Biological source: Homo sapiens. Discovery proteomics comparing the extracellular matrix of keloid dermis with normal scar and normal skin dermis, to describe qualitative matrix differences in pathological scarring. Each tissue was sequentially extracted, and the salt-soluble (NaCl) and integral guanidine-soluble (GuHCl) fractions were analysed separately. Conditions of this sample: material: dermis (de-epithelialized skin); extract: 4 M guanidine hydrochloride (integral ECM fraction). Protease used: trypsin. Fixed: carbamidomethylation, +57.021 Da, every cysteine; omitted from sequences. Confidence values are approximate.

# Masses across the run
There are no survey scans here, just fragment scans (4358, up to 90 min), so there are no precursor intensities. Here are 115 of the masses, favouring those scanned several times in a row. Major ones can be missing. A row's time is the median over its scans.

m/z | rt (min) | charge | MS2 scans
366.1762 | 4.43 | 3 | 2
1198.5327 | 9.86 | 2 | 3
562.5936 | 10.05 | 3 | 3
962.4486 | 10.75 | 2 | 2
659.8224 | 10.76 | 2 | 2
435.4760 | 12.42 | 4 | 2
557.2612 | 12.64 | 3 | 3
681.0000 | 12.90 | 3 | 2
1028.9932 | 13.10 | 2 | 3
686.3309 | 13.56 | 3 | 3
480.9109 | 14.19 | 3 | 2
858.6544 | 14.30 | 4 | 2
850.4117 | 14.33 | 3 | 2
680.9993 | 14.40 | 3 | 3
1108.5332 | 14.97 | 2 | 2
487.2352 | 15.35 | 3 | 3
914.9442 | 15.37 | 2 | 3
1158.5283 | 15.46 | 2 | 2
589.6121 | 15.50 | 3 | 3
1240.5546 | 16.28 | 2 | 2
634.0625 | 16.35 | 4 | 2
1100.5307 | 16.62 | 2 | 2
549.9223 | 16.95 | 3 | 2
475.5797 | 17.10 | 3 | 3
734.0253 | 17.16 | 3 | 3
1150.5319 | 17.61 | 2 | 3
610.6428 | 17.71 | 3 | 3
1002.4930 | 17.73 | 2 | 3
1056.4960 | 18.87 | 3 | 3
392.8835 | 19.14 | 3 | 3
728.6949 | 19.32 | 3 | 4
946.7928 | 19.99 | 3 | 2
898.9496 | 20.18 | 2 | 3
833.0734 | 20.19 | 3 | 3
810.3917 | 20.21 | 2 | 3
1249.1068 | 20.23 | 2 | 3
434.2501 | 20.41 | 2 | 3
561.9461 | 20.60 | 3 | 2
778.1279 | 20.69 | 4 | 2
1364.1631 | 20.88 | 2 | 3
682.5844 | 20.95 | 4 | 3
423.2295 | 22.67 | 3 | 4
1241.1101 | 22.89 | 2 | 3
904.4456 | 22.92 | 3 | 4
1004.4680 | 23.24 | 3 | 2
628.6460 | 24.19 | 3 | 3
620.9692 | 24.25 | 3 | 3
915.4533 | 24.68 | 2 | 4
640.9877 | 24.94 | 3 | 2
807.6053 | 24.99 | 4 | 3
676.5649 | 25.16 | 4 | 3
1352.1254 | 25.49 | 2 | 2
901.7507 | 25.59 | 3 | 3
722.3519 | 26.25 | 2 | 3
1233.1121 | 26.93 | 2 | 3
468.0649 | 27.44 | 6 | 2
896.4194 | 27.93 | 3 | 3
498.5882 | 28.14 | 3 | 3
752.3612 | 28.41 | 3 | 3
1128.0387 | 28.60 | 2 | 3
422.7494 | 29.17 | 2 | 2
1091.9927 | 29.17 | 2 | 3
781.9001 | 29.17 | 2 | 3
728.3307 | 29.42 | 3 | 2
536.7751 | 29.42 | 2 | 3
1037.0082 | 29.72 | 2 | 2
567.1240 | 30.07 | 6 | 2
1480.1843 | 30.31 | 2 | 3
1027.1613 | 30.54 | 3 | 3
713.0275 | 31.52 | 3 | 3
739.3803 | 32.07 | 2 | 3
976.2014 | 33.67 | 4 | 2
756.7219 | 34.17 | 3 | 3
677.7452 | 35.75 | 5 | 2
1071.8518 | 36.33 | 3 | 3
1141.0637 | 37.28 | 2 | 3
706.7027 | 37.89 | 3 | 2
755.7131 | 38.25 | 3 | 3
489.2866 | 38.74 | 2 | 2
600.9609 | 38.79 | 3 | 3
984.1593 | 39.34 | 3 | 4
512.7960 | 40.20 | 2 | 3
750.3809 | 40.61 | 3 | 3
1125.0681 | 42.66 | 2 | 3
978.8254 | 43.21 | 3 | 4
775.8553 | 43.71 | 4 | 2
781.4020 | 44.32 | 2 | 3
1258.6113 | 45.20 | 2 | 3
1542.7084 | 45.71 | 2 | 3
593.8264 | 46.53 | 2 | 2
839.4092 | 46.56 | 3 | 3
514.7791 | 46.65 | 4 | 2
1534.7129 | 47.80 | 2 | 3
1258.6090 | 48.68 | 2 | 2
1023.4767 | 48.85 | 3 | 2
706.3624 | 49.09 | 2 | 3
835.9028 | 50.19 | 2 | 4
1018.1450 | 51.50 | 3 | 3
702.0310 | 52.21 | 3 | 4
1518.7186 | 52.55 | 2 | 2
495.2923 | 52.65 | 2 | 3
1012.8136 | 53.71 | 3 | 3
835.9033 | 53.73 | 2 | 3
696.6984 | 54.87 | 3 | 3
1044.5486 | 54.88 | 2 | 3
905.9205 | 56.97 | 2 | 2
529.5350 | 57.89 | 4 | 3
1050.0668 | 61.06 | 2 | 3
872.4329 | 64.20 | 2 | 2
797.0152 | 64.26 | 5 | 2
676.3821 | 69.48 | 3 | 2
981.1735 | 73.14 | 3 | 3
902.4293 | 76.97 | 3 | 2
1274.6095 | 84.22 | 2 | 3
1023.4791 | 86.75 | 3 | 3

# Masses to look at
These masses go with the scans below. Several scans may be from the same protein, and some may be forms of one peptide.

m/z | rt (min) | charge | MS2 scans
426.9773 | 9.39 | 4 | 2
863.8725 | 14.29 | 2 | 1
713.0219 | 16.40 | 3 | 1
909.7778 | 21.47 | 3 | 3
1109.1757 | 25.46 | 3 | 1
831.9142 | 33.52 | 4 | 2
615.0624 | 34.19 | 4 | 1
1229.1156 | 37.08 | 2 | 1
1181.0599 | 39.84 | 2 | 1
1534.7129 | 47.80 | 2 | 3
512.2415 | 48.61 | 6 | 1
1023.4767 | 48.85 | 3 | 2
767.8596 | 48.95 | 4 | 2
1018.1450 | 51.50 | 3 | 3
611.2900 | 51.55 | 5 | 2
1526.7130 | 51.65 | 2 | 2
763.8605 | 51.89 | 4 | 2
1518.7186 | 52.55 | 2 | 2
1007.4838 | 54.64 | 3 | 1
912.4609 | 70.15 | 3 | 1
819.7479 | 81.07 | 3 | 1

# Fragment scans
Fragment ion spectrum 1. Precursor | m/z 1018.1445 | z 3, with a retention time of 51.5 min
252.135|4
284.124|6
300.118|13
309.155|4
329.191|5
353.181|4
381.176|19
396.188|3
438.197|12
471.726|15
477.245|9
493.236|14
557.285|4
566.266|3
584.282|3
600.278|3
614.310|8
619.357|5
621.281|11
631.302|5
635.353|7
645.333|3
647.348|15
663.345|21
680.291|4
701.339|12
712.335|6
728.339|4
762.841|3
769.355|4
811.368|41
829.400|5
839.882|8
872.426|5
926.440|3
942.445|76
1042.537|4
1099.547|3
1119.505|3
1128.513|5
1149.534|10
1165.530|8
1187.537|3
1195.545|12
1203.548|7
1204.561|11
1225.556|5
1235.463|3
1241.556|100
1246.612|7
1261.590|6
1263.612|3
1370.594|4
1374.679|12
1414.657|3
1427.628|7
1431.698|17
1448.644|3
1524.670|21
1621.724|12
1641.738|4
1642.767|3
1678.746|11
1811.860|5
Fragment annotation: 329.191: y3, 557.285: y5, 614.310: y6, 701.339: y7, 829.400: y9, 942.445: y10, 471.726: y10++, 1128.513: y12, 1241.556: y13, 621.281: y13++, 1370.594: y14, 1427.628: y15, 1524.670: y16, 762.841: y16++, 1621.724: y17, 811.368: y17++, 1678.746: y18, 839.882: y18++, 1195.545: y25++, 663.345: b8, 1042.537: b12, 1099.547: b13, 1246.612: b14, 1374.679: b15, 1431.698: b16, 1811.860: b20, 645.333: b8-H2O, 635.353: a8, 252.135: internal-PGP, 284.124: internal-PGE, 300.118: internal-GEP[Oxidation], 309.155: internal-GPPG, 381.176: internal-PPGE, 396.188: internal-P[Oxidation]GAPG, 493.236: internal-PGPP[Oxidation]GA, 584.282: internal-PGPQGF
Match: GLPGPP[Oxidation]GAPGPQGFQGPPGEP[Oxidation]GEP[Oxidation]GASGPMGPR
Probability correct: 0.35
Competing matches: GLP[Oxidation]GPPGAPGPQGFQGPPGEP[Oxidation]GEP[Oxidation]GASGPMGPR (0.35)

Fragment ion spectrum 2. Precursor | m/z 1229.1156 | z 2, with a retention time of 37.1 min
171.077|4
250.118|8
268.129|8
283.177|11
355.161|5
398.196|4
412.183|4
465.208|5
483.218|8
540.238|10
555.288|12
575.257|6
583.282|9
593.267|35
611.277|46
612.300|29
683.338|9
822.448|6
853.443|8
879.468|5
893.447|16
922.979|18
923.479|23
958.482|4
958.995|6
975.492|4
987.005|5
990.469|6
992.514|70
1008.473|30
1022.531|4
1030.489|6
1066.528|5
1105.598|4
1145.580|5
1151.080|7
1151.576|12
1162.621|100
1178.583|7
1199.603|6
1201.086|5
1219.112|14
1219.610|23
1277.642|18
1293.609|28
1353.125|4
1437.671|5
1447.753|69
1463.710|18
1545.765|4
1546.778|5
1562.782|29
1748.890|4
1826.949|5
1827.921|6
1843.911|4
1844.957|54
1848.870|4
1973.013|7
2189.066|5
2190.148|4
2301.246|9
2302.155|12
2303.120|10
Fragment annotation: 555.288: y5, 612.300: y6, 1562.782: y17, 992.514: b11, 1748.890: b20, 923.479: b21++, 1545.765: y17-NH3, 1843.911: y20-NH3, 975.492: b11-NH3, 1827.921: b21-H2O, 1546.778: y17-NH3 iso1
Match: GARGPTGKP[Oxidation]GPKGTSGGDGPPGPPGER
Probability correct: 0.25
Competing matches: GARGP[Oxidation]TGKPGPKGTSGGDGPPGPPGER (0.10)

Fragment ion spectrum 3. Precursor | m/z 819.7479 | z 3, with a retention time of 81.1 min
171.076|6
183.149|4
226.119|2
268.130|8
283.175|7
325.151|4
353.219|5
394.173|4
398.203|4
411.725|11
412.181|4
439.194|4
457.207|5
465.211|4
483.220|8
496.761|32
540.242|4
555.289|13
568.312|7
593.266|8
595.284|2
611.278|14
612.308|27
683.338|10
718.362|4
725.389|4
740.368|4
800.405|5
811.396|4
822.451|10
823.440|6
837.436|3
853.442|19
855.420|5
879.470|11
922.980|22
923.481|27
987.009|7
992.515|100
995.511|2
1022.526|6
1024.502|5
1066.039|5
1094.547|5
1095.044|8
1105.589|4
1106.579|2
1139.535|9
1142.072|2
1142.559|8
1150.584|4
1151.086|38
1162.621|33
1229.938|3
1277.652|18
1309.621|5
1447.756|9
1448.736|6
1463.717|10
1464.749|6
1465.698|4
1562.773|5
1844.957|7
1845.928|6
Fragment annotation: no assignments
Match: not identified

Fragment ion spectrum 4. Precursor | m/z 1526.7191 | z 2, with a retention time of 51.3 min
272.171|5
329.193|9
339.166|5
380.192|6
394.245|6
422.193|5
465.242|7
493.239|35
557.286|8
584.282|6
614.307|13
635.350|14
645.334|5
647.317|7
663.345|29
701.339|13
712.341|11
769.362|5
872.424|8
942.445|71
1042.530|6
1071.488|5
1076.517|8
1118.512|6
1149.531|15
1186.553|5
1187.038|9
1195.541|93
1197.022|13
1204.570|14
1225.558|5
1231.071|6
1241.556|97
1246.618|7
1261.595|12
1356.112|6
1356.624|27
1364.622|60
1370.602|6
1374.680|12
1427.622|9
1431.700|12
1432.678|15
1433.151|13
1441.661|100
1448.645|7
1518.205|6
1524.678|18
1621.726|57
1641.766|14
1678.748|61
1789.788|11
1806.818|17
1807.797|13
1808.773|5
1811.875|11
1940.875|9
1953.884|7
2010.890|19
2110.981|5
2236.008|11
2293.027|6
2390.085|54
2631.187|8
Fragment annotation: 272.171: y2, 329.193: y3, 557.286: y5, 614.307: y6, 701.339: y7, 942.445: y10, 1071.488: y11, 1241.556: y13, 1370.602: y14, 1427.622: y15, 1524.678: y16, 1621.726: y17, 1678.748: y18, 1806.818: y19, 1953.884: y20, 2010.890: y21, 2236.008: y23, 1118.512: y23++, 2293.027: y24, 2390.085: y25, 1195.541: y25++, 1231.071: y26++, 2631.187: y28, 1364.622: y29++, 1441.661: y31++, 663.345: b8, 1042.530: b12, 1246.618: b14, 1374.680: b15, 1431.700: b16, 1811.875: b20, 2110.981: b23, 1789.788: y19-NH3, 1187.038: y25-NH3++, 1356.112: y29-NH3++, 1433.151: y31-NH3++, 645.334: b8-H2O, 635.350: a8, 1518.205: precursor-NH3++, 339.166: internal-PP[Oxidation]GA, 380.192: internal-PGPQ, 493.239: internal-PGPP[Oxidation]GA, 584.282: internal-PGPQGF
Match: GLPGPP[Oxidation]GAPGPQGFQGPPGEP[Oxidation]GEP[Oxidation]GASGPMGPR
Probability correct: 0.65
Competing matches: GLP[Oxidation]GPPGAPGPQGFQGPPGEP[Oxidation]GEP[Oxidation]GASGPMGPR (0.10)

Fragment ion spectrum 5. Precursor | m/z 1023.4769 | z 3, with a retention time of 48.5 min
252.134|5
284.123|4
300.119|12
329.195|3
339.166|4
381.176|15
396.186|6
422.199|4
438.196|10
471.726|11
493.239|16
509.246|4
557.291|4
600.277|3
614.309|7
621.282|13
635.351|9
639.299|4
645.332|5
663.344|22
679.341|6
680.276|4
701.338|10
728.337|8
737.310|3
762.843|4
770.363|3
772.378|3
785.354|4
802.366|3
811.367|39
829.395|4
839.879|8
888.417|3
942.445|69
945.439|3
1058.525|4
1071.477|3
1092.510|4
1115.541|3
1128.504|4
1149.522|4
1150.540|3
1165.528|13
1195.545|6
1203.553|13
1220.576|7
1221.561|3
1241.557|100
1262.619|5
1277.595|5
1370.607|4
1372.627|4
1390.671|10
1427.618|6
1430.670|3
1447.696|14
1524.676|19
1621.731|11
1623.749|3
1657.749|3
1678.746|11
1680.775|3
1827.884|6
Fragment annotation: 329.195: y3, 557.291: y5, 614.309: y6, 701.338: y7, 772.378: y8, 829.395: y9, 942.445: y10, 471.726: y10++, 1071.477: y11, 1128.504: y12, 1241.557: y13, 621.282: y13++, 1370.607: y14, 1427.618: y15, 1524.676: y16, 762.843: y16++, 1621.731: y17, 811.367: y17++, 1678.746: y18, 839.879: y18++, 1203.553: y25++, 1372.627: y29++, 663.344: b8, 1058.525: b12, 1115.541: b13, 1262.619: b14, 1390.671: b15, 1447.696: b16, 1827.884: b20, 802.366: y17-H2O++, 645.332: b8-H2O, 1430.670: b16-NH3, 635.351: a8, 252.134: internal-PGP, 284.123: internal-PGE, 300.119: internal-GEP[Oxidation], 339.166: internal-PP[Oxidation]GA, 381.176: internal-PPGE, 396.186: internal-P[Oxidation]GPQ, 493.239: internal-PGPP[Oxidation]GA, 600.277: internal-P[Oxidation]GPQGF
Match: GLPGPP[Oxidation]GAP[Oxidation]GPQGFQGPPGEP[Oxidation]GEP[Oxidation]GASGPMGPR
Probability correct: 0.65

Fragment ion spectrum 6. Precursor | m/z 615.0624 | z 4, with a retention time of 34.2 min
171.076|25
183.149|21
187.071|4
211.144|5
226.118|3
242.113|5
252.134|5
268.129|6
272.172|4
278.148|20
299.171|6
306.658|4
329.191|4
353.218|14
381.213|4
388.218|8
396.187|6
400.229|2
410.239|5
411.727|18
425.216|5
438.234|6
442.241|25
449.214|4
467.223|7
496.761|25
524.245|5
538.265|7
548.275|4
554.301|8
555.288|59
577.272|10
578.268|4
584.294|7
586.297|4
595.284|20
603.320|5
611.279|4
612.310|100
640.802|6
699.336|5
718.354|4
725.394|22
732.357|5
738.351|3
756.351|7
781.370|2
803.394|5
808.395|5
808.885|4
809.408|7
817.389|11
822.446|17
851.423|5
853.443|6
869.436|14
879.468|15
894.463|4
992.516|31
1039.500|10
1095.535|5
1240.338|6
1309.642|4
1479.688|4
Fragment annotation: 555.288: y5, 278.148: y5++, 612.310: y6, 306.658: y6++, 578.268: y19+++, 725.394: b8, 822.446: b9, 411.727: b9++, 879.468: b10, 538.265: y5-NH3, 595.284: y6-NH3, 732.357: y16-H2O++, 781.370: y17-NH3++, 809.408: b19-H2O++, 171.076: internal-P[Oxidation]G, 187.071: internal-GE, 252.134: internal-PGP, 268.129: internal-GPP[Oxidation]
Match: GARGPTGKPGPKGTSGGDGPP[Oxidation]GPPGER
Probability correct: 0.20
Competing matches: GARGPTGKPGP[Oxidation]KGTSGGDGPPGPPGER (0.15)

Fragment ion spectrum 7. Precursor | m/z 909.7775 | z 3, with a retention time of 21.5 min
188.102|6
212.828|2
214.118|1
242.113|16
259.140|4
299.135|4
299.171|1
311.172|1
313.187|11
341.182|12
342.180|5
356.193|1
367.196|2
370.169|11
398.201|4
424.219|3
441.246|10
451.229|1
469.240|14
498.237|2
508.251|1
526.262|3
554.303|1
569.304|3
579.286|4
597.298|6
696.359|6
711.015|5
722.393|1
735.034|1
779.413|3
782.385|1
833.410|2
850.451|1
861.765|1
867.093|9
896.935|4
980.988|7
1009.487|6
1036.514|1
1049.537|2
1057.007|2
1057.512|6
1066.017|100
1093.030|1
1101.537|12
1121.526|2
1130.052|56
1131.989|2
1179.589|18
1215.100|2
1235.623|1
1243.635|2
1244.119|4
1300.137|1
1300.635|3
Fragment annotation: no assignments
Match: no peptide assigned

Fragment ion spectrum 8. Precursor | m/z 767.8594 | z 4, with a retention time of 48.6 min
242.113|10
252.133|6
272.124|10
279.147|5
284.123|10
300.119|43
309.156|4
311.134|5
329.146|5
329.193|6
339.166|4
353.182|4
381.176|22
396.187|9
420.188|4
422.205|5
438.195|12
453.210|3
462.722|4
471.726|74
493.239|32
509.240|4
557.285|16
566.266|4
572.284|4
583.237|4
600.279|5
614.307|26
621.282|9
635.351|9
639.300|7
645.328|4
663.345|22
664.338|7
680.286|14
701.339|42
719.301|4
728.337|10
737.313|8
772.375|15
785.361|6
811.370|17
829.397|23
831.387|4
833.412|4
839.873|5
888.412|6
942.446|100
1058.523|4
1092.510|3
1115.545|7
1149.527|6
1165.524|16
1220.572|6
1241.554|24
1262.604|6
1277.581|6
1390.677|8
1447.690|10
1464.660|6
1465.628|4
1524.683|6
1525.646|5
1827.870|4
Fragment annotation: 329.193: y3, 557.285: y5, 279.147: y5++, 614.307: y6, 701.339: y7, 772.375: y8, 829.397: y9, 942.446: y10, 471.726: y10++, 1241.554: y13, 621.282: y13++, 1524.683: y16, 811.370: y17++, 839.873: y18++, 663.345: b8, 833.412: b10, 1058.523: b12, 1115.545: b13, 1262.604: b14, 1390.677: b15, 1447.690: b16, 1827.870: b20, 462.722: y10-H2O++, 645.328: b8-H2O, 635.351: a8, 242.113: internal-P[Oxidation]GA, 252.133: internal-PGP, 284.123: internal-PGE, 300.119: internal-GEP[Oxidation], 309.156: internal-GPPG, 329.146: internal-P[Oxidation]GAS, 339.166: internal-PP[Oxidation]GA, 381.176: internal-PPGE, 396.187: internal-P[Oxidation]GPQ, 422.205: internal-PGPP[Oxidation]G, 453.210: internal-P[Oxidation]GPQG, 493.239: internal-PGPP[Oxidation]GA, 583.237: internal-PGEP[Oxidation]GE, 600.279: internal-P[Oxidation]GPQGF
Match: GLPGPP[Oxidation]GAP[Oxidation]GPQGFQGPPGEP[Oxidation]GEP[Oxidation]GASGPMGPR
Probability correct: 0.35

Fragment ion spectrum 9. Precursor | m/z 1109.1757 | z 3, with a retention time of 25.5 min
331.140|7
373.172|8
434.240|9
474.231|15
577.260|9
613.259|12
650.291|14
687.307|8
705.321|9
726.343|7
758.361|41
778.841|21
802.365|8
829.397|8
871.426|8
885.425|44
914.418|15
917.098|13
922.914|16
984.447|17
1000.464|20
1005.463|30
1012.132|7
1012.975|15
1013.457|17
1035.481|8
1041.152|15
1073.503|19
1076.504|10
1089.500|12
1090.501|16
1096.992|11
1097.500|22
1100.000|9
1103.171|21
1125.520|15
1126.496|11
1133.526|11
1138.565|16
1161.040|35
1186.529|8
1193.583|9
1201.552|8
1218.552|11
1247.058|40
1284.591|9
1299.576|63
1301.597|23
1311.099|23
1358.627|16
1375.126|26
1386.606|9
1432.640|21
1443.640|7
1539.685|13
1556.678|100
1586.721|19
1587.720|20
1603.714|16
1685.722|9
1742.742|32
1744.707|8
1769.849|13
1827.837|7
Fragment annotation: 758.361: y7, 829.397: y8, 1000.464: y10, 1186.529: y12, 1299.576: y13, 650.291: y13++, 1386.606: y14, 1443.640: y15, 1556.678: y16, 778.841: y16++, 1685.722: y17, 1742.742: y18, 984.447: y20++, 1096.992: y23++, 1125.520: y24++, 1161.040: y25++, 1218.552: y26++, 1247.058: y27++, 1311.099: y28++, 1375.126: y30++, 1432.640: y31++, 1012.132: y33+++, 1041.152: y34+++, 577.260: b6, 705.321: b8, 1005.463: b11, 1076.504: b12, 1133.526: b13, 1301.597: b15, 1358.627: b16, 1769.849: b20, 885.425: b20++, 1284.591: b29++, 331.140: b4-H2O, 687.307: b8-H2O, 1090.501: b25-NH3++, 1103.171: precursor-H2O+++, 373.172: internal-SGLD, 1097.500: y23++ iso1
Match: GFSGLDGAKGDAGPAGPKGEP[Oxidation]GSP[Oxidation]GENGAP[Oxidation]GQMGPR
Probability correct: 0.65

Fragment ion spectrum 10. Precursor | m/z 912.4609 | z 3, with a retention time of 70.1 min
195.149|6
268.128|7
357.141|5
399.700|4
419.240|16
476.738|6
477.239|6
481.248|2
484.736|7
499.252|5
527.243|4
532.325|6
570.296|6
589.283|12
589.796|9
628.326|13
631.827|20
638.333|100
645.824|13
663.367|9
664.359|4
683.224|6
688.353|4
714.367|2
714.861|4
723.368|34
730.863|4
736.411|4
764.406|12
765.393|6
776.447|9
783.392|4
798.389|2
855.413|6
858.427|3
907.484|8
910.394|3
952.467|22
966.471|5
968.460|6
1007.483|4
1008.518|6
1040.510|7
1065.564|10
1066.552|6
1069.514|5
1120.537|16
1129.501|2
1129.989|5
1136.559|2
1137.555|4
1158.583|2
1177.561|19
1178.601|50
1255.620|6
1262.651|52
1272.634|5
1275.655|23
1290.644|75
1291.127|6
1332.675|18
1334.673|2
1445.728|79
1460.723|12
Fragment annotation: 419.240: y3, 532.325: y4, 663.367: y5, 776.447: y6, 907.484: y7, 1008.518: y8, 1065.564: y9, 1178.601: y10, 589.796: y10++, 1275.655: y11, 638.333: y11++, 1332.675: y12, 1445.728: y13, 723.368: y13++, 1291.127: y25++, 268.128: b3, 481.248: b5, 764.406: b8, 1120.537: b12, 1177.561: b13, 589.283: b13++, 1290.644: b14, 645.824: b14++, 1460.723: b16, 730.863: b16++, 714.367: y13-H2O++, 714.861: y13-NH3++, 1272.634: b14-H2O, 855.413: b19-H2O++, 736.411: a8, 1262.651: a14, 357.141: internal-P[Oxidation]GAD, 527.243: internal-P[Oxidation]GADGL
Match: GPP[Oxidation]GRP[Oxidation]GLP[Oxidation]GADGLP[Oxidation]GPP[Oxidation]GTMLMLPFR
Probability correct: 0.70

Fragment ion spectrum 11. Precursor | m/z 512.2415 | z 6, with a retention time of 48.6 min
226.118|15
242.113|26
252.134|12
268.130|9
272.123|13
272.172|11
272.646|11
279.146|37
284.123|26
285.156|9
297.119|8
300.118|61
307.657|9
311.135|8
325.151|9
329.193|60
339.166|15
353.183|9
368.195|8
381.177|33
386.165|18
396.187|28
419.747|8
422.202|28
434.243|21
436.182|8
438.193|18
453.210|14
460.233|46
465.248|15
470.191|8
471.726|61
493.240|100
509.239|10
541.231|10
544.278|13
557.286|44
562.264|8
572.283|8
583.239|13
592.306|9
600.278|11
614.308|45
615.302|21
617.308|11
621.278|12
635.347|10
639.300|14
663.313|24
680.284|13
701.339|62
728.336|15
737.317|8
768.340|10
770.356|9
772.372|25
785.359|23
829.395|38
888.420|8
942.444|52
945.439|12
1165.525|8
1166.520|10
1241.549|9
Fragment annotation: 272.172: y2, 329.193: y3, 460.233: y4, 557.286: y5, 279.146: y5++, 614.308: y6, 307.657: y6++, 701.339: y7, 772.372: y8, 829.395: y9, 942.444: y10, 471.726: y10++, 1241.549: y13, 621.278: y13++, 592.306: b7, 509.239: precursor-H2O^6, 226.118: internal-PQ, 242.113: internal-GAP[Oxidation], 252.134: internal-GPP, 268.130: internal-P[Oxidation]GP, 284.123: internal-PGE, 300.118: internal-GEP[Oxidation], 339.166: internal-PGAP[Oxidation], 381.177: internal-PPGE, 386.165: internal-P[Oxidation]GASG, 396.187: internal-P[Oxidation]GPQ, 422.202: internal-P[Oxidation]GPPG, 453.210: internal-P[Oxidation]GPQG, 493.240: internal-P[Oxidation]GPPGA, 583.239: internal-PGEP[Oxidation]GE, 600.278: internal-P[Oxidation]GPQGF
Match: GLP[Oxidation]GPPGAP[Oxidation]GPQGFQGPPGEP[Oxidation]GEP[Oxidation]GASGPMGPR
Probability correct: 0.15
Competing matches: GLPGPP[Oxidation]GAP[Oxidation]GPQGFQGPPGEP[Oxidation]GEP[Oxidation]GASGPMGPR (0.15)

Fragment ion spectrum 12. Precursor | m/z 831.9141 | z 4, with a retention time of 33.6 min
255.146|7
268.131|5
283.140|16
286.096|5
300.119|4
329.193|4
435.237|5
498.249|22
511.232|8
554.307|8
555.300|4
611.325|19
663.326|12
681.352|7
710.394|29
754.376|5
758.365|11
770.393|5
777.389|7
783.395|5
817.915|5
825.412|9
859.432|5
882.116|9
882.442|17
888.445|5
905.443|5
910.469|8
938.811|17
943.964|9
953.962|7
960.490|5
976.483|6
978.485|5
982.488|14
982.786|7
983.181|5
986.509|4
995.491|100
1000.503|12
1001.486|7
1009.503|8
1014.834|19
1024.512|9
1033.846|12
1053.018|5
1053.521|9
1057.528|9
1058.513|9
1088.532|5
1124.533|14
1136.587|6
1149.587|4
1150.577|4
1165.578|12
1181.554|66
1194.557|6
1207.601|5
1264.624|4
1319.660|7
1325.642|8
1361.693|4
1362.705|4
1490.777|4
Fragment annotation: 329.193: y3, 554.307: y5, 611.325: y6, 710.394: y7, 825.412: y8, 882.442: y9, 1124.533: y11, 1181.554: y12, 953.962: y20++, 982.488: y21++, 882.116: y28+++, 938.811: y30+++, 1014.834: y32+++, 1033.846: y33+++, 1057.528: y34+++, 283.140: b4, 511.232: b6, 1165.578: b13, 1361.693: b15, 777.389: b26+++, 905.443: b30+++, 255.146: y2-NH3, 888.445: y19-H2O++, 663.326: b8-H2O, 978.485: b11-NH3, 268.131: internal-P[Oxidation]GP, 300.119: internal-GEP[Oxidation], 1362.705: b15 iso1
Match: GPAGPMGLTGRP[Oxidation]GPVGP[Oxidation]P[Oxidation]GSGGLKGEP[Oxidation]GDVGPQGPR
Probability correct: 0.55
Competing matches: GPAGPMGLTGRPGP[Oxidation]VGP[Oxidation]P[Oxidation]GSGGLKGEP[Oxidation]GDVGPQGPR (0.05)

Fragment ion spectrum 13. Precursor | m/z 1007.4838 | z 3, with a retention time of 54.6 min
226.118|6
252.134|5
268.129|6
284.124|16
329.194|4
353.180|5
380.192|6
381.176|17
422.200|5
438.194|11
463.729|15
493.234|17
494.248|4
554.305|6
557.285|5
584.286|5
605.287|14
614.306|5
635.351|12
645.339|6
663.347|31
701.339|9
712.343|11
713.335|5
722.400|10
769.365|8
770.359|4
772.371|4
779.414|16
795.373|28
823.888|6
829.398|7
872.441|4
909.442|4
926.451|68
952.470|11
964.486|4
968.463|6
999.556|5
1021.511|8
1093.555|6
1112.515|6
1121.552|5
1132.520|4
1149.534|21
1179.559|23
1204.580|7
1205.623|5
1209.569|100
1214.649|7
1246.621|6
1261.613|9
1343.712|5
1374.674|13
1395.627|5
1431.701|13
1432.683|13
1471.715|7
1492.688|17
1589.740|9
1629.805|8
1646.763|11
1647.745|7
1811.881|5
Fragment annotation: 329.194: y3, 557.285: y5, 614.306: y6, 701.339: y7, 772.371: y8, 829.398: y9, 926.451: y10, 463.729: y10++, 1112.515: y12, 1209.569: y13, 605.287: y13++, 1395.627: y15, 1492.688: y16, 1589.740: y17, 795.373: y17++, 1646.763: y18, 823.888: y18++, 1179.559: y25++, 663.347: b8, 1246.621: b14, 1374.674: b15, 1431.701: b16, 1811.881: b20, 645.339: b8-H2O, 635.351: a8, 226.118: internal-PQ, 252.134: internal-GPP, 268.129: internal-P[Oxidation]GP, 284.124: internal-PGE, 380.192: internal-PGPQ, 381.176: internal-PPGE, 422.200: internal-P[Oxidation]GPPG, 584.286: internal-PGPQGF
Match: GLP[Oxidation]GPPGAPGPQGFQGPPGEPGEPGASGPMGPR
Probability correct: 0.20
Competing matches: GLPGPP[Oxidation]GAPGPQGFQGPPGEPGEPGASGPMGPR (0.20)

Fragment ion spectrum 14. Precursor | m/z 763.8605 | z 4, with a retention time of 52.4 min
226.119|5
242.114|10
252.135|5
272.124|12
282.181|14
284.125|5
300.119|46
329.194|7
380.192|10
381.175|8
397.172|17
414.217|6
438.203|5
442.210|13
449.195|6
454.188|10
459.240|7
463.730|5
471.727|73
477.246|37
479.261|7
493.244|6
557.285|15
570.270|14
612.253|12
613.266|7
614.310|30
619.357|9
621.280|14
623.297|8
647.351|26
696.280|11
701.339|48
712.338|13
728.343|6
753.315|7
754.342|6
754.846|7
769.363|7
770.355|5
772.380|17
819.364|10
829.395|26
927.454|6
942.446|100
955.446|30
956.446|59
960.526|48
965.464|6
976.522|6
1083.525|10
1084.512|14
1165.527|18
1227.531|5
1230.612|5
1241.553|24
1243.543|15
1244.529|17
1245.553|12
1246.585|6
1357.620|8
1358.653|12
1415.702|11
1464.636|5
Fragment annotation: 329.194: y3, 557.285: y5, 614.310: y6, 701.339: y7, 772.380: y8, 829.395: y9, 942.446: y10, 471.727: y10++, 1241.553: y13, 621.280: y13++, 819.364: y17++, 647.351: b8, 1230.612: b14, 1415.702: b16, 619.357: a8, 226.119: internal-PGA, 242.114: internal-P[Oxidation]GA, 252.135: internal-PGP, 300.119: internal-P[Oxidation]GE, 380.192: internal-PGPQ, 397.172: internal-PP[Oxidation]GE, 477.246: internal-PGPPGA
Match: GLPGPPGAPGPQGFQGPP[Oxidation]GEP[Oxidation]GEP[Oxidation]GASGPMGPR
Probability correct: 0.35

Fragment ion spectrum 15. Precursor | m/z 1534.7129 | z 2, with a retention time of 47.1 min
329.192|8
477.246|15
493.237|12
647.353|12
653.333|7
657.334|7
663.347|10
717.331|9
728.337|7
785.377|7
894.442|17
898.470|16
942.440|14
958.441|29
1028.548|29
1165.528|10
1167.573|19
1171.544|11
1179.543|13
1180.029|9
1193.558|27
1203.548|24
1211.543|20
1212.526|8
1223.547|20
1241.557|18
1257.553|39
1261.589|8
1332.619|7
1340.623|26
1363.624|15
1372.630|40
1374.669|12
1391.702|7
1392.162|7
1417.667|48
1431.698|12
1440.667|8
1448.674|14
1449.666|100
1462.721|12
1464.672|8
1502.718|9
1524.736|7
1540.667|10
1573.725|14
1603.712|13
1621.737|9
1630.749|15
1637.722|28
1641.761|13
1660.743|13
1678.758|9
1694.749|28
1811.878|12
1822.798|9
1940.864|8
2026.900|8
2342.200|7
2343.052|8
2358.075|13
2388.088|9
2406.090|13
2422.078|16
Fragment annotation: 329.192: y3, 717.331: y7, 958.441: y10, 1257.553: y13, 1540.667: y16, 1637.722: y17, 1694.749: y18, 1822.798: y19, 2026.900: y21, 2422.078: y25, 1211.543: y25++, 1372.630: y29++, 1449.666: y31++, 647.353: b8, 1374.669: b15, 1431.698: b16, 1811.878: b20, 1363.624: y29-H2O++, 1440.667: y31-H2O++, 477.246: internal-PGPPGA, 493.237: internal-PPGAP[Oxidation]G
Match: GLPGPPGAP[Oxidation]GPQGFQGPPGEP[Oxidation]GEP[Oxidation]GASGP[Oxidation]MGPR
Probability correct: 0.15
Competing matches: GLPGPPGAP[Oxidation]GPQGFQGPPGEP[Oxidation]GEP[Oxidation]GASGPM[Oxidation]GPR (0.10); GLPGPP[Oxidation]GAPGPQGFQGPPGEP[Oxidation]GEP[Oxidation]GASGPM[Oxidation]GPR (0.10)

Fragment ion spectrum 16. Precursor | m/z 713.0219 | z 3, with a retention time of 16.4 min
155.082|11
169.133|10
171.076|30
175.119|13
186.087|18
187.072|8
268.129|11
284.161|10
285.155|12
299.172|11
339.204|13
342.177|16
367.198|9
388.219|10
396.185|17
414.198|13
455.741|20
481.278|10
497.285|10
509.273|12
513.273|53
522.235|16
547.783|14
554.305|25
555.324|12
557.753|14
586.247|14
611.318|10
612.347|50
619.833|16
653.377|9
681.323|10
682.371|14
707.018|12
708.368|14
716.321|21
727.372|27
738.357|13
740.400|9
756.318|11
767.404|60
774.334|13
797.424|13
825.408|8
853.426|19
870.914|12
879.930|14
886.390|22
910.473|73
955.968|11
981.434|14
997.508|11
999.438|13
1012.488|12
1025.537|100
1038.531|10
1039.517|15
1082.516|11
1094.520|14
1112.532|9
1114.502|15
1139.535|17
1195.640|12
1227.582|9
Fragment annotation: no assignments
Match: none found

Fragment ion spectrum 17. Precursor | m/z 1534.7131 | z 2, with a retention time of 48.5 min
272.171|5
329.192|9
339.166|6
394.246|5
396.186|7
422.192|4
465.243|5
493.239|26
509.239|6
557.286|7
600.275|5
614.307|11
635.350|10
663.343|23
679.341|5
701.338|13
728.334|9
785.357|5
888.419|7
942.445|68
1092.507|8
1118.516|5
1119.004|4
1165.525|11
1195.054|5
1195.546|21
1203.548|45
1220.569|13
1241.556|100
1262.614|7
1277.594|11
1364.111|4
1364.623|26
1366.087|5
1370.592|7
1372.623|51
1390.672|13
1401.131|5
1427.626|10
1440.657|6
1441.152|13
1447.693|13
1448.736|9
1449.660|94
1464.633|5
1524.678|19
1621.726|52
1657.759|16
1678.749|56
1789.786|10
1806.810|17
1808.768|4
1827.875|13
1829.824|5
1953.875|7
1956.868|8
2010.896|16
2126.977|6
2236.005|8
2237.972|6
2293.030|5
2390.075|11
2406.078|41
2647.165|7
Fragment annotation: 272.171: y2, 329.192: y3, 557.286: y5, 614.307: y6, 701.338: y7, 942.445: y10, 1241.556: y13, 1370.592: y14, 1427.626: y15, 1524.678: y16, 1621.726: y17, 1678.749: y18, 1806.810: y19, 1953.875: y20, 2010.896: y21, 2236.005: y23, 1118.516: y23++, 2293.030: y24, 2406.078: y25, 1203.548: y25++, 2647.165: y28, 1372.623: y29++, 1401.131: y30++, 1449.660: y31++, 663.343: b8, 1262.614: b14, 1390.672: b15, 1447.693: b16, 1827.875: b20, 2126.977: b23, 1789.786: y19-NH3, 1364.111: y29-NH3++, 1440.657: y31-H2O++, 1441.152: y31-NH3++, 635.350: a8, 339.166: internal-PP[Oxidation]GA, 396.186: internal-P[Oxidation]GPQ, 493.239: internal-PGPP[Oxidation]GA, 600.275: internal-P[Oxidation]GPQGF
Match: GLPGPP[Oxidation]GAP[Oxidation]GPQGFQGPPGEP[Oxidation]GEP[Oxidation]GASGPMGPR
Probability correct: 0.65
Competing matches: GLP[Oxidation]GPPGAP[Oxidation]GPQGFQGPPGEP[Oxidation]GEP[Oxidation]GASGPMGPR (0.05)

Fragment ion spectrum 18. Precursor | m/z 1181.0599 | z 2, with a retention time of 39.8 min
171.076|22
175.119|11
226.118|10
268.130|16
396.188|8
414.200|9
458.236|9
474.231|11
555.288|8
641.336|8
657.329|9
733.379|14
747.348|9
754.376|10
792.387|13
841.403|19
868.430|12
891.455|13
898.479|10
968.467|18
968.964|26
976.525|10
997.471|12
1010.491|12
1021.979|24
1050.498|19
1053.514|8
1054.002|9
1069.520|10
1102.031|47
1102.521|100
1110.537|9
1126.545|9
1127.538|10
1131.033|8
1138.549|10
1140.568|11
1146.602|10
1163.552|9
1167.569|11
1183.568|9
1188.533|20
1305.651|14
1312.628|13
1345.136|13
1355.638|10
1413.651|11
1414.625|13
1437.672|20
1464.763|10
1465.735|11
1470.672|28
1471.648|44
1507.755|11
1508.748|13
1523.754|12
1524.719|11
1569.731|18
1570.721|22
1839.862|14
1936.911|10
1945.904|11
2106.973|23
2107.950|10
Fragment annotation: 175.119: y1, 747.348: y7, 1188.533: y12, 1413.651: y14, 1470.672: y15, 1569.731: y16, 968.467: y20++, 1053.514: y22++, 1102.031: y23++, 792.387: b9, 891.455: b10, 268.130: internal-GPP[Oxidation], 968.964: y20++ iso1, 1570.721: y16 iso1
Match: TGPP[Oxidation]GPP[Oxidation]GVVGPQGPTGETGPMGER
Probability correct: 0.35

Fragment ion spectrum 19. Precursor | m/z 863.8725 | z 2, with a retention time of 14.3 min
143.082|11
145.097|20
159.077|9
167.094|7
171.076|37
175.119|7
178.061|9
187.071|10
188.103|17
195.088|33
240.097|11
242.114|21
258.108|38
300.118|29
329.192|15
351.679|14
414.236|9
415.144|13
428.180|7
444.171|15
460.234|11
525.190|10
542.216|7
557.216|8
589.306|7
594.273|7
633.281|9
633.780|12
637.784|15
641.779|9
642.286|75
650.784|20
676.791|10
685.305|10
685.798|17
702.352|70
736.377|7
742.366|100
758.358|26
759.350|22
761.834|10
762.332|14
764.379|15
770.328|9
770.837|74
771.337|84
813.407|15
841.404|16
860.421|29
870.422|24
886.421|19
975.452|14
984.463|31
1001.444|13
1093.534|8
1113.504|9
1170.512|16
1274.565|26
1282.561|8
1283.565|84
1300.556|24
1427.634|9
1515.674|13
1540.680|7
Fragment annotation: 175.119: y1, 329.192: y3, 460.234: y4, 742.366: y7, 813.407: y8, 870.422: y9, 984.463: y10, 1113.504: y11, 1170.512: y12, 1283.565: y13, 642.286: y13++, 685.798: y14++, 1427.634: y15, 1540.680: y16, 770.837: y16++, 187.071: b2, 300.118: b3, 444.171: b5, 557.216: b6, 633.281: y13-H2O++, 633.780: y13-NH3++, 676.791: y14-H2O++, 761.834: y16-H2O++, 762.332: y16-NH3++, 159.077: a2, 143.082: internal-P[Oxidation]G-CO, 171.076: internal-P[Oxidation]G, 240.097: internal-P[Oxidation]GS-H2O, 258.108: internal-P[Oxidation]GS, 542.216: internal-P[Oxidation]GENGA, 771.337: y16++ iso1
Match: GEP[Oxidation]GSP[Oxidation]GENGAPGQMGPR
Probability correct: 0.90

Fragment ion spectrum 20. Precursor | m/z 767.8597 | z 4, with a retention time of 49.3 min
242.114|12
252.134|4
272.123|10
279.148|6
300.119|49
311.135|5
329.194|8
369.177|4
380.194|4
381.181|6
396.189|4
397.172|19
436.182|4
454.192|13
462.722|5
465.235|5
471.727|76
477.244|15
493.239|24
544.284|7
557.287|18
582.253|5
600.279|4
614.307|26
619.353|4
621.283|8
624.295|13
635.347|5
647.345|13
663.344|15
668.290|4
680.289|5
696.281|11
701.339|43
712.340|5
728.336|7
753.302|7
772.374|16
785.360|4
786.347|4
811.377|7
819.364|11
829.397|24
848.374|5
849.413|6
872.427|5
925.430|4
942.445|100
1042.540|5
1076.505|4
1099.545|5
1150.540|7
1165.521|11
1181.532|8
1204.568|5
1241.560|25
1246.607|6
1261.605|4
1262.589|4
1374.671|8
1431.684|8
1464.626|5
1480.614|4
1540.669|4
Fragment annotation: 329.194: y3, 557.287: y5, 279.148: y5++, 614.307: y6, 701.339: y7, 772.374: y8, 829.397: y9, 942.445: y10, 471.727: y10++, 1241.560: y13, 621.283: y13++, 1540.669: y16, 819.364: y17++, 663.344: b8, 1042.540: b12, 1099.545: b13, 1246.607: b14, 1374.671: b15, 1431.684: b16, 811.377: y9-H2O, 925.430: y10-NH3, 462.722: y10-H2O++, 635.347: a8, 242.114: internal-P[Oxidation]GA, 252.134: internal-GPP, 300.119: internal-P[Oxidation]GE, 380.194: internal-PGPQ, 396.189: internal-QGPP[Oxidation], 397.172: internal-PP[Oxidation]GE, 477.244: internal-PPGAPG, 493.239: internal-P[Oxidation]GPPGA
Match: GLP[Oxidation]GPPGAPGPQGFQGPP[Oxidation]GEP[Oxidation]GEP[Oxidation]GASGPMGPR
Probability correct: 0.15
Competing matches: GLPGPP[Oxidation]GAPGPQGFQGPP[Oxidation]GEP[Oxidation]GEP[Oxidation]GASGPMGPR (0.15); GLPGPPGAP[Oxidation]GPQGFQGPP[Oxidation]GEP[Oxidation]GEP[Oxidation]GASGPMGPR (0.05)

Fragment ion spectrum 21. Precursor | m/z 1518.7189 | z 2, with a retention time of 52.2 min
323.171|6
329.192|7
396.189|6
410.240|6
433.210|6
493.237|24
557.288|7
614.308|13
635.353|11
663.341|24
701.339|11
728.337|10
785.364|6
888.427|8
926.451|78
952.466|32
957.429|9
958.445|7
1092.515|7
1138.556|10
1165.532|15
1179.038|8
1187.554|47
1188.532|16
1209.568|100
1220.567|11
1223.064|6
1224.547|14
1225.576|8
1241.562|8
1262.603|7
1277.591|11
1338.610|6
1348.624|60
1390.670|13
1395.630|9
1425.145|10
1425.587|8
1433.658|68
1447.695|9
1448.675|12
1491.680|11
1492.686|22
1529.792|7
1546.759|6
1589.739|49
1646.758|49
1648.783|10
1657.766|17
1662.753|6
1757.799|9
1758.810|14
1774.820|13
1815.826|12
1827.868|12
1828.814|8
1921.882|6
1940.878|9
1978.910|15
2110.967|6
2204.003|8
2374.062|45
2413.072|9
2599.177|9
Fragment annotation: 329.192: y3, 557.288: y5, 614.308: y6, 701.339: y7, 926.451: y10, 1209.568: y13, 1338.610: y14, 1395.630: y15, 1492.686: y16, 1589.739: y17, 1646.758: y18, 1774.820: y19, 1921.882: y20, 1978.910: y21, 2204.003: y23, 2374.062: y25, 1187.554: y25++, 1223.064: y26++, 2599.177: y28, 1348.624: y29++, 1433.658: y31++, 663.341: b8, 1262.603: b14, 1390.670: b15, 1447.695: b16, 1827.868: b20, 2110.967: b23, 1757.799: y19-NH3, 1179.038: y25-NH3++, 1425.145: y31-NH3++, 323.171: b4-H2O, 635.353: a8, 396.189: internal-P[Oxidation]GPQ, 493.237: internal-P[Oxidation]GPPGA, 1758.810: y19-NH3 iso1
Match: GLP[Oxidation]GPPGAP[Oxidation]GPQGFQGPPGEPGEPGASGPMGPR
Probability correct: 0.70

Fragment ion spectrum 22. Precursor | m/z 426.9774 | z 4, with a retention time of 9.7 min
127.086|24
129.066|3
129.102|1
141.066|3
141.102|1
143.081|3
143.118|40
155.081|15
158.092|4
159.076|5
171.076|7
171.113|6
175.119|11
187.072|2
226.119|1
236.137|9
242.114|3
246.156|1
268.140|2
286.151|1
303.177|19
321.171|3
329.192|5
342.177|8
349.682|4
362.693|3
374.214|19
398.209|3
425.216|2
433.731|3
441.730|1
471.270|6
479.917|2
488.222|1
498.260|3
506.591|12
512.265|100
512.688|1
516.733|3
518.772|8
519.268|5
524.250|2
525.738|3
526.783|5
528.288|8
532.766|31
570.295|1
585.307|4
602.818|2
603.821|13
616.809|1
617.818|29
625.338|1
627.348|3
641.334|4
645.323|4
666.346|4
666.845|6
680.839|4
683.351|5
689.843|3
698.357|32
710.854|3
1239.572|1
Fragment annotation: 175.119: y1, 246.156: y2, 303.177: y3, 374.214: y4, 471.270: y5, 236.137: y5++, 528.288: y6, 641.334: y7, 321.171: y7++, 433.731: y10++, 512.265: y16+++, 171.113: b2, 683.351: b7, 342.177: b7++, 617.818: b13++, 666.346: b14++, 158.092: y1-NH3, 286.151: y3-NH3, 425.216: y10-NH3++, 143.118: a2, 127.086: internal-PG-CO, 129.066: internal-GA, 143.081: internal-P[Oxidation]G-CO, 155.081: internal-PG, 159.076: internal-GE-CO, 171.076: internal-P[Oxidation]G, 187.072: internal-GE, 226.119: internal-PGA, 242.114: internal-GAP[Oxidation], 666.845: b14++ iso1
Match: GLP[Oxidation]GERGRPGAP[Oxidation]GPAGAR
Probability correct: 0.55
Competing matches: GLPGERGRP[Oxidation]GAP[Oxidation]GPAGAR (0.15)

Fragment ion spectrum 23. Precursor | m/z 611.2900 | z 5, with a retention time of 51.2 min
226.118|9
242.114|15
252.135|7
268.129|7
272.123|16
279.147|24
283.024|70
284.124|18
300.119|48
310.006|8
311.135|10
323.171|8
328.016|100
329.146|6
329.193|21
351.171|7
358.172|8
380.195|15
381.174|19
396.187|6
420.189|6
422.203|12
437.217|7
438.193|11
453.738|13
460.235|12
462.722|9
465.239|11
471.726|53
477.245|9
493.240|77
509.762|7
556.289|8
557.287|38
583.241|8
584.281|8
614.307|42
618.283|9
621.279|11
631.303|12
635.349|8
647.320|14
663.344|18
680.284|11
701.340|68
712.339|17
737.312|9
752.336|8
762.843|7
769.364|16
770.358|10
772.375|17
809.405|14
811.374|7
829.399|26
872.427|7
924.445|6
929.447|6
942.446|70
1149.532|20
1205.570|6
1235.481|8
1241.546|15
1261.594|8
Fragment annotation: 329.193: y3, 460.235: y4, 557.287: y5, 279.147: y5++, 614.307: y6, 701.340: y7, 351.171: y7++, 772.375: y8, 829.399: y9, 942.446: y10, 471.726: y10++, 1241.546: y13, 621.279: y13++, 762.843: y16++, 811.374: y17++, 663.344: b8, 924.445: y10-H2O, 462.722: y10-H2O++, 323.171: b4-H2O, 635.349: a8, 226.118: internal-PGA, 242.114: internal-P[Oxidation]GA, 252.135: internal-GPP, 268.129: internal-P[Oxidation]GP, 284.124: internal-PGE, 300.119: internal-GEP[Oxidation], 329.146: internal-P[Oxidation]GAS, 380.195: internal-PGPQ, 381.174: internal-PPGE, 422.203: internal-P[Oxidation]GPPG, 437.217: internal-PGPQG, 477.245: internal-PPGAPG, 493.240: internal-P[Oxidation]GPPGA, 584.281: internal-PGPQGF
Match: GLP[Oxidation]GPPGAPGPQGFQGPPGEP[Oxidation]GEP[Oxidation]GASGPMGPR
Probability correct: 0.30
Competing matches: GLPGPP[Oxidation]GAPGPQGFQGPPGEP[Oxidation]GEP[Oxidation]GASGPMGPR (0.10)

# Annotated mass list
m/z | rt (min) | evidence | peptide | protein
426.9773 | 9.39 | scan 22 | GLP[Oxidation]GERGRPGAP[Oxidation]GPAGAR (uncertain) | COL1A1, if the peptide is right
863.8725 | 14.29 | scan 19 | GEP[Oxidation]GSP[Oxidation]GENGAPGQMGPR | COL1A1
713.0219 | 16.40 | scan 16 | no label | -
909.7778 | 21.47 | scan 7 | no label | -
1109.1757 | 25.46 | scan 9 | GFSGLDGAKGDAGPAGPKGEP[Oxidation]GSP[Oxidation]GENGAP[Oxidation]GQMGPR (uncertain) | COL1A1, if the peptide is right
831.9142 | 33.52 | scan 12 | GPAGPMGLTGRP[Oxidation]GPVGP[Oxidation]P[Oxidation]GSGGLKGEP[Oxidation]GDVGPQGPR (uncertain) | COL5A1, if the peptide is right
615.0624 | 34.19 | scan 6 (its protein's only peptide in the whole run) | GARGPTGKPGPKGTSGGDGPP[Oxidation]GPPGER (only a guess) | COL11A1, if the peptide is right (rests on one peptide)
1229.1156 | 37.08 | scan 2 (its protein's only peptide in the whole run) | GARGPTGKP[Oxidation]GPKGTSGGDGPPGPPGER (only a guess) | COL11A1, if the peptide is right (rests on one peptide)
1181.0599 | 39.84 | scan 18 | TGPP[Oxidation]GPP[Oxidation]GVVGPQGPTGETGPMGER (only a guess) | COL5A1, if the peptide is right
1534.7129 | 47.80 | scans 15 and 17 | GLPGPP[Oxidation]GAP[Oxidation]GPQGFQGPPGEP[Oxidation]GEP[Oxidation]GASGPMGPR (uncertain) | COL1A1, if the peptide is right
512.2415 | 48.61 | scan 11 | GLP[Oxidation]GPPGAP[Oxidation]GPQGFQGPPGEP[Oxidation]GEP[Oxidation]GASGPMGPR (only a guess) | COL1A1, if the peptide is right
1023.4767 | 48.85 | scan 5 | GLPGPP[Oxidation]GAP[Oxidation]GPQGFQGPPGEP[Oxidation]GEP[Oxidation]GASGPMGPR (uncertain) | COL1A1, if the peptide is right
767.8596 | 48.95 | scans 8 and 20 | GLPGPP[Oxidation]GAP[Oxidation]GPQGFQGPPGEP[Oxidation]GEP[Oxidation]GASGPMGPR (only a guess) | COL1A1, if the peptide is right
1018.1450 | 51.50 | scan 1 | GLPGPP[Oxidation]GAPGPQGFQGPPGEP[Oxidation]GEP[Oxidation]GASGPMGPR (only a guess) | COL1A1, if the peptide is right
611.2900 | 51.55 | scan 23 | GLP[Oxidation]GPPGAPGPQGFQGPPGEP[Oxidation]GEP[Oxidation]GASGPMGPR (only a guess) | COL1A1, if the peptide is right
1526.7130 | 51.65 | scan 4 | GLPGPP[Oxidation]GAPGPQGFQGPPGEP[Oxidation]GEP[Oxidation]GASGPMGPR (uncertain) | COL1A1, if the peptide is right
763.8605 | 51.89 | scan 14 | GLPGPPGAPGPQGFQGPP[Oxidation]GEP[Oxidation]GEP[Oxidation]GASGPMGPR (only a guess) | COL1A1, if the peptide is right
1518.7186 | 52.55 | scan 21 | GLP[Oxidation]GPPGAP[Oxidation]GPQGFQGPPGEPGEPGASGPMGPR (uncertain) | COL1A1, if the peptide is right
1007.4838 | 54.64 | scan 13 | GLP[Oxidation]GPPGAPGPQGFQGPPGEPGEPGASGPMGPR (only a guess) | COL1A1, if the peptide is right
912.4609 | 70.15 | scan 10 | GPP[Oxidation]GRP[Oxidation]GLP[Oxidation]GADGLP[Oxidation]GPP[Oxidation]GTMLMLPFR (uncertain) | COL5A1 (or a close relative), if the peptide is right
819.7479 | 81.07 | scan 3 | no label | -